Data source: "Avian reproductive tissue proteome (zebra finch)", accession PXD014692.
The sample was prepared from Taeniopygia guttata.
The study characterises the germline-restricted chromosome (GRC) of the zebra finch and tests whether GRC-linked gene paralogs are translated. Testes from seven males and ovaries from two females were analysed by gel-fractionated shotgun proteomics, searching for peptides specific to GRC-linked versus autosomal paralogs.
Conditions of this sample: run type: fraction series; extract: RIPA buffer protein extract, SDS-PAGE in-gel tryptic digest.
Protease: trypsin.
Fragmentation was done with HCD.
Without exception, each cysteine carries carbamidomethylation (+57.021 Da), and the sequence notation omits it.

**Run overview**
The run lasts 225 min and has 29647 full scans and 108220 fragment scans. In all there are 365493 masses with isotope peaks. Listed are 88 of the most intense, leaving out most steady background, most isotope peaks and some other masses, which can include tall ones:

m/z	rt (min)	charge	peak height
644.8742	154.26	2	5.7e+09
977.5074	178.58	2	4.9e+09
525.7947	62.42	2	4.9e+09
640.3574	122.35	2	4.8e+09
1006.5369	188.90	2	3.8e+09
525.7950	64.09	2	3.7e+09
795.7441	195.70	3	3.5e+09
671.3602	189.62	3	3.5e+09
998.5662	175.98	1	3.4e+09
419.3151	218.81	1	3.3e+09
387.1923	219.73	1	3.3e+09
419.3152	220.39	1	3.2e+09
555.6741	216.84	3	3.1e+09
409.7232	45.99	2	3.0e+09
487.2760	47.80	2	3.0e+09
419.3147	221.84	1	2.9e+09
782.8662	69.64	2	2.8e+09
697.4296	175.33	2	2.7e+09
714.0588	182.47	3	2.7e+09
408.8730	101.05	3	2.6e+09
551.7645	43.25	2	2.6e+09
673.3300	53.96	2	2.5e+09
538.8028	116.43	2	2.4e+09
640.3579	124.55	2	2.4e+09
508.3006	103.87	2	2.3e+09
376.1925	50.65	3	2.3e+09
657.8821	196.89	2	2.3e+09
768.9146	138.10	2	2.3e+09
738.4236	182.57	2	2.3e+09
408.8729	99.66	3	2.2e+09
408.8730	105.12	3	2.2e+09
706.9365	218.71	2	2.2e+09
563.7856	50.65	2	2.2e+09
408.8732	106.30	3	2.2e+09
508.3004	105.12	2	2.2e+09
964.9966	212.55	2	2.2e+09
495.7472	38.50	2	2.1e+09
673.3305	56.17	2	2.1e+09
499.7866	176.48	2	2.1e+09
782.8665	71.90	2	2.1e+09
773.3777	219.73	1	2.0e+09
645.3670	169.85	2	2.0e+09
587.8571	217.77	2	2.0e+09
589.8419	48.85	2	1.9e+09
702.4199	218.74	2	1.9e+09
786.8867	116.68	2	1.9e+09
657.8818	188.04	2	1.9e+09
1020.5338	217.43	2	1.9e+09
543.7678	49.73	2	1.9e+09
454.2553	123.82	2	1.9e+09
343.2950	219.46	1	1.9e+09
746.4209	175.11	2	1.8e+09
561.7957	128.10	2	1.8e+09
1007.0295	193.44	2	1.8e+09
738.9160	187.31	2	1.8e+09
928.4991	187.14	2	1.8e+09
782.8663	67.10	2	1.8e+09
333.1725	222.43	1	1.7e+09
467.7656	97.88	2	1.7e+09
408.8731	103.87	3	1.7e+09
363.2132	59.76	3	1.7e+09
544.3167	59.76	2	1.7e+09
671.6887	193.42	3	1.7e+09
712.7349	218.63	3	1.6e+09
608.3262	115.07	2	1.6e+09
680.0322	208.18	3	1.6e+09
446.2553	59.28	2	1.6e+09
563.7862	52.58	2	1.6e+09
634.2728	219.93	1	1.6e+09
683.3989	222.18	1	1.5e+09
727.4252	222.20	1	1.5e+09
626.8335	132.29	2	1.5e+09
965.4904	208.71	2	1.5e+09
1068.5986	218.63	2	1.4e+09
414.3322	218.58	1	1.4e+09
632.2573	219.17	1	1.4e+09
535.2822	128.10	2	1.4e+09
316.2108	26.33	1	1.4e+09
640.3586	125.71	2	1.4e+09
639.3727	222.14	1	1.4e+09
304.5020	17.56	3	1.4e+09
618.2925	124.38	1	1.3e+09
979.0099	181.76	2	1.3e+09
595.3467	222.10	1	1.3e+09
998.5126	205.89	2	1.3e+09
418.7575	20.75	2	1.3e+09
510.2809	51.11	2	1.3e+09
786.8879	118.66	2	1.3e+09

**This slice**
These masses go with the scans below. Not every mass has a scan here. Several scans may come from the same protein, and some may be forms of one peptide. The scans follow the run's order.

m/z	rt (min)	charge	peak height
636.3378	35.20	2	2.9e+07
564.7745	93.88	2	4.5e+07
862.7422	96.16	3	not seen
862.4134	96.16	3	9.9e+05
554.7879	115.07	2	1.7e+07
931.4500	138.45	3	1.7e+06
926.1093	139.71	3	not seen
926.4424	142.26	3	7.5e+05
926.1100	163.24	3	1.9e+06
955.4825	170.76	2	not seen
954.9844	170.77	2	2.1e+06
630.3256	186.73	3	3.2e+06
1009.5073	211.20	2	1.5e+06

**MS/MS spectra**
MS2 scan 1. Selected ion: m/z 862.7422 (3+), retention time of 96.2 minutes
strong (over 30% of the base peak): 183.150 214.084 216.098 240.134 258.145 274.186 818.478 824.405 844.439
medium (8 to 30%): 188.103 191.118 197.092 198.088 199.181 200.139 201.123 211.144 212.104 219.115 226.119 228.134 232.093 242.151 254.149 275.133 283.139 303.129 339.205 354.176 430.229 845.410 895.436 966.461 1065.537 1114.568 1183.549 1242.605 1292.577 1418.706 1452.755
Peptide matches:
#1 AFANPYPDYQPQGAVAAPSAADAHR picked at isotope +1 (70%)
#2 AFAN[+0.9840]PYPDYQPQGAVAAPSAADAHR (15%)
Annotation for the first candidate: y(8) = 824.405, y(9) = 895.436, y(10) = 966.461, y(11) = 1065.537, y(15) = 1418.706, b(2) = 219.115, a(2) = 191.118

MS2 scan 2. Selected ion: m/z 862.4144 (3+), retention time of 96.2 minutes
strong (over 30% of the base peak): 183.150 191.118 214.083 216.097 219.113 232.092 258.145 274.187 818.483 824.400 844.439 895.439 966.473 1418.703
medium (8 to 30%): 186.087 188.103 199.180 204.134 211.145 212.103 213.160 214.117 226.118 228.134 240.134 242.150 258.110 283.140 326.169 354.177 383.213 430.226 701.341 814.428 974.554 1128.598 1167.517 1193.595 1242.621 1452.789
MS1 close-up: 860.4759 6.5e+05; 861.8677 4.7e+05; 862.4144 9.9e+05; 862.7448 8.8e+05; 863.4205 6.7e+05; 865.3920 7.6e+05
Peptide matches:
#1 AFANPYPDYQPQGAVAAPSAADAHR (90%)
Annotation: y(3) = 383.213, y(8) = 824.400, y(9) = 895.439, y(10) = 966.473, y(13) = 1193.595, y(15) = 1418.703, b(2) = 219.113, b(10) = 1167.517, y(15)-NH3^2 = 701.341, a(2) = 191.118, internal-GAV = 228.134, internal-AAP = 240.134, internal-AVA = 242.150, internal-AAD = 258.110, internal-ANP = 283.140, internal-QPQ = 354.177

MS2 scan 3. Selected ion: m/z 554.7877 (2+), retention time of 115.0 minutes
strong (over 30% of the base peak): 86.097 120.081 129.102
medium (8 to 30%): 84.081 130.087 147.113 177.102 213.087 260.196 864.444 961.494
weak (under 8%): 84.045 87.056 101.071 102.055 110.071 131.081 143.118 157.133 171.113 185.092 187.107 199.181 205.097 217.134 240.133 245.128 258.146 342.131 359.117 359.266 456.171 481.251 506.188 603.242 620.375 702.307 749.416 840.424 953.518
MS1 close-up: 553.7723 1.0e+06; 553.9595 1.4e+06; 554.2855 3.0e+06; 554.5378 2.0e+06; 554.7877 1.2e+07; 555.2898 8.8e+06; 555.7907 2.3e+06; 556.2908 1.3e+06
Peptide matches:
#1 FPDENFVLK (99%)
Annotation: y(1) = 147.113, y(2) = 260.196, y(3) = 359.266, y(5) = 620.375, y(6) = 749.416, y(7) = 864.444, y(8) = 961.494, y(8)^2 = 481.251, b(2) = 245.128, b(5) = 603.242, y(1)-H2O = 129.102, y(1)-NH3 = 130.087, a(2) = 217.134, internal-PD-CO = 185.092, internal-PD = 213.087, internal-PDE = 342.131, internal-DEN = 359.117, internal-PDEN = 456.171, internal-DENF = 506.188, internal-PDENFV = 702.307, imm E-H2O = 84.045, imm K-NH3 = 84.081, imm L/I = 86.097, imm N = 87.056, imm E = 102.055, imm F = 120.081

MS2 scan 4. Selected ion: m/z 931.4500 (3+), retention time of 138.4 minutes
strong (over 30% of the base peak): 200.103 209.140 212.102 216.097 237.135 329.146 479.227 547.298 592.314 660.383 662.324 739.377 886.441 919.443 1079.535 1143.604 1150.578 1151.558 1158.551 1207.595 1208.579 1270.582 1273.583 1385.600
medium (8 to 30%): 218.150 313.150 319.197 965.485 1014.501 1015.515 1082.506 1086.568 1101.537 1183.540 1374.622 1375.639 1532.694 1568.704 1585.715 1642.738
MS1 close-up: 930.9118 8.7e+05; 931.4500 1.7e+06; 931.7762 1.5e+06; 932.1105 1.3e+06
Peptide matches:
#1 HVGPGVLSM[+15.9949]ANAGPNTN[+0.9840]GSQFFICTAK (90%)
Annotation: y(2) = 218.150, y(3) = 319.197, y(4) = 479.227, y(5) = 592.314, y(6) = 739.377, y(7) = 886.441, y(8) = 1014.501, y(9) = 1101.537, y(10) = 1158.551, y(11) = 1273.583, y(12) = 1374.622, y(14) = 1585.715, y(15) = 1642.738, b(2) = 237.135, b(6) = 547.298, b(7) = 660.383, b(10) = 965.485, b(11) = 1079.535, b(12) = 1150.578, b(13) = 1207.595, y(14)-NH3 = 1568.704, b(12)-CH4SO = 1086.568, a(2) = 209.140, internal-PN = 212.102, internal-NT = 216.097, internal-PNT = 313.150

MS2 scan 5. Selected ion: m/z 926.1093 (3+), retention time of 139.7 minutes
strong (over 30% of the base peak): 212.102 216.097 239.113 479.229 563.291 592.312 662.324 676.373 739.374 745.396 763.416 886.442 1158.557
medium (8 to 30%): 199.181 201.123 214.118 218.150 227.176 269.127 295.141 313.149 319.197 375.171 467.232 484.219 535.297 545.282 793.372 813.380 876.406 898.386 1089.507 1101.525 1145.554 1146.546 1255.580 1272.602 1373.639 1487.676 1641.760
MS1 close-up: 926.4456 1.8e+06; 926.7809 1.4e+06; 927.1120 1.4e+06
Relative to scan 4, the neutral mass is about 16.02 Da lighter. The peaks in common include scan 4's y(2), y(3), y(4), y(5), y(6), y(7), y(9) and y(10).
Peptide matches:
#1 HVGPGVLSMAN[+0.9840]AGPNTNGSQFFICTAK (65%)
#2 HVGPGVLSMANAGPN[+0.9840]TNGSQFFICTAK (10%)
#3 HVGPGVLSMANAGPNTNGSQFFICTAK picked at isotope +1 (10%)
Annotation for the first candidate: y(2) = 218.150, y(3) = 319.197, y(4) = 479.229, y(5) = 592.312, y(6) = 739.374, y(7) = 886.442, y(9) = 1101.525, y(10) = 1158.557, y(11) = 1272.602, y(12) = 1373.639, y(13) = 1487.676, y(15) = 1641.760, y(2)-NH3 = 201.123, y(11)-NH3 = 1255.580, internal-GPG = 212.102, internal-PNT-H2O = 295.141, internal-PNT = 313.149, internal-ICT = 375.171

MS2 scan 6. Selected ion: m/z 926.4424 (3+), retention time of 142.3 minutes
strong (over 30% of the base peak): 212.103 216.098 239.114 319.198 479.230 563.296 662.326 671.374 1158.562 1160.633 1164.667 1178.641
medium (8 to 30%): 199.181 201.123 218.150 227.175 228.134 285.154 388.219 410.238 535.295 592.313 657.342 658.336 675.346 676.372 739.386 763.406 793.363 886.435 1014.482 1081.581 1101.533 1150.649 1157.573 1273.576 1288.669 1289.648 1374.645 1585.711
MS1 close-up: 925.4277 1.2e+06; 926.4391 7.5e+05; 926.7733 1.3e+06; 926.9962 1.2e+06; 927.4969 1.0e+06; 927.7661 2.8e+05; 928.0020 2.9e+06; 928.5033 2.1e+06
Peptide matches:
#1 HVGPGVLSMANAGPNTN[+0.9840]GSQFFICTAK picked at isotope +1 (90%)
Annotation: y(2) = 218.150, y(3) = 319.198, y(4) = 479.230, y(5) = 592.313, y(6) = 739.386, y(7) = 886.435, y(9) = 1101.533, y(10) = 1158.562, y(11) = 1273.576, y(12) = 1374.645, y(14) = 1585.711, y(14)^2 = 793.363, b(14) = 1288.669, y(2)-NH3 = 201.123, internal-GPG = 212.103

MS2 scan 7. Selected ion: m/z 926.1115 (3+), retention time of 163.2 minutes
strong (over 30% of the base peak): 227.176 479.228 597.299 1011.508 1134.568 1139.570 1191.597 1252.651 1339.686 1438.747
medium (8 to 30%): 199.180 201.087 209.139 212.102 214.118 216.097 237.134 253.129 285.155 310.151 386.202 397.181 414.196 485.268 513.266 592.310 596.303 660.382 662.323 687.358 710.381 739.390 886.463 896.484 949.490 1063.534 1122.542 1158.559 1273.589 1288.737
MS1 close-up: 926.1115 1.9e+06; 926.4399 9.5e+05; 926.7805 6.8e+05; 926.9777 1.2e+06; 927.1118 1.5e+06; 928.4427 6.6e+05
Relative to scan 4, the neutral mass is about 16.02 Da lighter. The peaks in common include scan 4's b(2), b(7), y(4), y(5), y(10) and y(11). Shifted by that mass: that scan's b(10) to 949.490, b(11) to 1063.534, b(12) to 1134.568, b(13) to 1191.597.
Peptide matches:
#1 HVGPGVLSMANAGPNTN[+0.9840]GSQFFICTAK (90%)
Annotation: y(4) = 479.228, y(5) = 592.310, y(10) = 1158.559, y(11) = 1273.589, b(2) = 237.134, b(7) = 660.382, b(10) = 949.490, b(11) = 1063.534, b(12) = 1134.568, b(13) = 1191.597, b(13)^2 = 596.303, a(2) = 209.139, internal-GPG = 212.102

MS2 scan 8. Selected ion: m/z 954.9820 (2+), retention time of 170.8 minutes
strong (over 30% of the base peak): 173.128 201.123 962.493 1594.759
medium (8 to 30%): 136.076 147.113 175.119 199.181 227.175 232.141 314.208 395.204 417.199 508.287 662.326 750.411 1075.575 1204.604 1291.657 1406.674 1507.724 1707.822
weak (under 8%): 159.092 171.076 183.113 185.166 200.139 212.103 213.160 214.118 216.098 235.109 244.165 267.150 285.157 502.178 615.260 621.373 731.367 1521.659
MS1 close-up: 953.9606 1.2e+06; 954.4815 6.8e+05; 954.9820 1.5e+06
Peptide matches:
#1 TVISTDSELPDELLYGR picked at isotope +1 (99%)
Annotation: y(1) = 175.119, y(2) = 232.141, y(3) = 395.204, y(4) = 508.287, y(5) = 621.373, y(6) = 750.411, y(8) = 962.493, y(9) = 1075.575, y(11) = 1291.657, y(12) = 1406.674, y(13) = 1507.724, y(14) = 1594.759, y(15) = 1707.822, b(2) = 201.123, b(3) = 314.208, b(2)-H2O = 183.113, a(2) = 173.128, internal-VI-CO = 185.166, internal-LL-CO = 199.181, internal-VI = 213.160, internal-LL = 227.175, internal-ISTD = 417.199, imm Y = 136.076

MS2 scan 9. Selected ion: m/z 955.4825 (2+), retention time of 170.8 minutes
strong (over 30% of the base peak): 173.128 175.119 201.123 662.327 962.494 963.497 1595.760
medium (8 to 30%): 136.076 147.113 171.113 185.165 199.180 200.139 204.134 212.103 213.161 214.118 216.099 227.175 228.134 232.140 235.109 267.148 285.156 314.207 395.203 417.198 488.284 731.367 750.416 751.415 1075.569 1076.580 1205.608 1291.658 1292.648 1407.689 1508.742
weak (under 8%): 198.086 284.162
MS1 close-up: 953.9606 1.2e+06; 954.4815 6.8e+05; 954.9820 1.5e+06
Peptide matches:
#1 TVISTDSELPDELLYGR picked at isotope +2 (99%)
Annotation: y(1) = 175.119, y(2) = 232.140, y(3) = 395.203, y(6) = 750.416, y(8) = 962.494, y(9) = 1075.569, y(11) = 1291.658, b(2) = 201.123, b(3) = 314.207, a(2) = 173.128, internal-VI-CO = 185.165, internal-LL-CO = 199.180, internal-VI = 213.161, internal-LL = 227.175, internal-ISTD = 417.198, imm Y = 136.076, y(6) isotope = 751.415, y(8) isotope = 963.497, y(9) isotope = 1076.580

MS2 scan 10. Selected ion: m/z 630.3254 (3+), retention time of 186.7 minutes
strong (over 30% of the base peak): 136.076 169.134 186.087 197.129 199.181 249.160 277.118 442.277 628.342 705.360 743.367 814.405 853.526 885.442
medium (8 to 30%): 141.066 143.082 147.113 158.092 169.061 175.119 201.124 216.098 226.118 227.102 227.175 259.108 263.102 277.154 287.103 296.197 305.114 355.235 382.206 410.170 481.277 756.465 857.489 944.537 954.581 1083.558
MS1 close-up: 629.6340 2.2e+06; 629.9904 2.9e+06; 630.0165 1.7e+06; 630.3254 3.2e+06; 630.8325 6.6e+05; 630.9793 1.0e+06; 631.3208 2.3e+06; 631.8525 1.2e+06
Peptide matches:
#1 ANPVVFFDIAAN[+0.9840]GEPLGR picked at isotope +1 (80%)
Annotation: y(1) = 175.119, y(4) = 442.277, y(7) = 743.367, y(8) = 814.405, y(9) = 885.442, b(2) = 186.087, b(4) = 382.206, b(5) = 481.277, b(6) = 628.342, b(2)-NH3 = 169.061, a(2) = 158.092, internal-AA = 143.082, internal-PV-CO = 169.134, internal-PV = 197.129, internal-EP = 227.102, internal-FD = 263.102, internal-PVV = 296.197, internal-FFD = 410.170, internal-PVVFFD = 705.360

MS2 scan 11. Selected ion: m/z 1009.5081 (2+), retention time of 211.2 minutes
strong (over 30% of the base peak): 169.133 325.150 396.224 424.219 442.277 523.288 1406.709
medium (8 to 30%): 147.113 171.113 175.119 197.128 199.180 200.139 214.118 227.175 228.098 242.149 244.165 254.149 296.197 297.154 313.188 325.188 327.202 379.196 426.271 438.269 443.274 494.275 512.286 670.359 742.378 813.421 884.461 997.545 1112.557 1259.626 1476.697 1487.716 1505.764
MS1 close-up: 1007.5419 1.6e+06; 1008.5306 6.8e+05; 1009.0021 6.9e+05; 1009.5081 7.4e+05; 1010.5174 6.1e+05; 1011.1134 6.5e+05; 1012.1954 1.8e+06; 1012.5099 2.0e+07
Peptide matches:
#1 MANPVVFFDIAANGEPLGR (99%)
Annotation: y(1) = 175.119, y(4) = 442.277, y(7) = 742.378, y(8) = 813.421, y(9) = 884.461, y(10) = 997.545, y(11) = 1112.557, y(12) = 1259.626, y(13) = 1406.709, y(14) = 1505.764, internal-PVV = 296.197

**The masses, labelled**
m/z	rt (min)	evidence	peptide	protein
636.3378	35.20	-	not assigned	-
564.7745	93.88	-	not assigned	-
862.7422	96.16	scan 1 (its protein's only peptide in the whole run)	AFANPYPDYQPQGAVAAPSAADAHR picked at isotope +1 (uncertain)	LANCL2 (rests on one peptide)
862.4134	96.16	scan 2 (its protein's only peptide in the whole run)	AFANPYPDYQPQGAVAAPSAADAHR	LANCL2 (rests on one peptide)
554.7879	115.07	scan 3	FPDENFVLK	a variant or close relative of PPIA
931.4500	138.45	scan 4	HVGPGVLSM[+15.9949]ANAGPNTN[+0.9840]GSQFFICTAK	a variant or close relative of PPIA
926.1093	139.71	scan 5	HVGPGVLSMAN[+0.9840]AGPNTNGSQFFICTAK (uncertain)	a variant or close relative of PPIA
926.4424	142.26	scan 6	HVGPGVLSMANAGPNTN[+0.9840]GSQFFICTAK picked at isotope +1	a variant or close relative of PPIA
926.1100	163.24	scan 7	HVGPGVLSMANAGPNTN[+0.9840]GSQFFICTAK	a variant or close relative of PPIA
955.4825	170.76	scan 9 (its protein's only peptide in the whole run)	TVISTDSELPDELLYGR picked at isotope +2	LANCL2 (rests on one peptide)
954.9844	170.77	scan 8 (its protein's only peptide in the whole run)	TVISTDSELPDELLYGR picked at isotope +1	LANCL2 (rests on one peptide)
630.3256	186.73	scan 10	ANPVVFFDIAAN[+0.9840]GEPLGR picked at isotope +1 (uncertain)	PPIA, if the peptide is right
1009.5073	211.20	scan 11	MANPVVFFDIAANGEPLGR	PPIA

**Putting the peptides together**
- Scans 1, 2, 8 and 9: 2 peptides of LanC-like protein 2 (LANCL2, A0A674GLK1). These scans cover residues 23-47 and 187-203 of its 512 residues.
- Scans 3, 4, 5, 6, 7 and 11: 3 peptides of Peptidyl-prolyl cis-trans isomerase (PPIA, B5G3G8) or of its close relatives. Scan 10 may belong here too.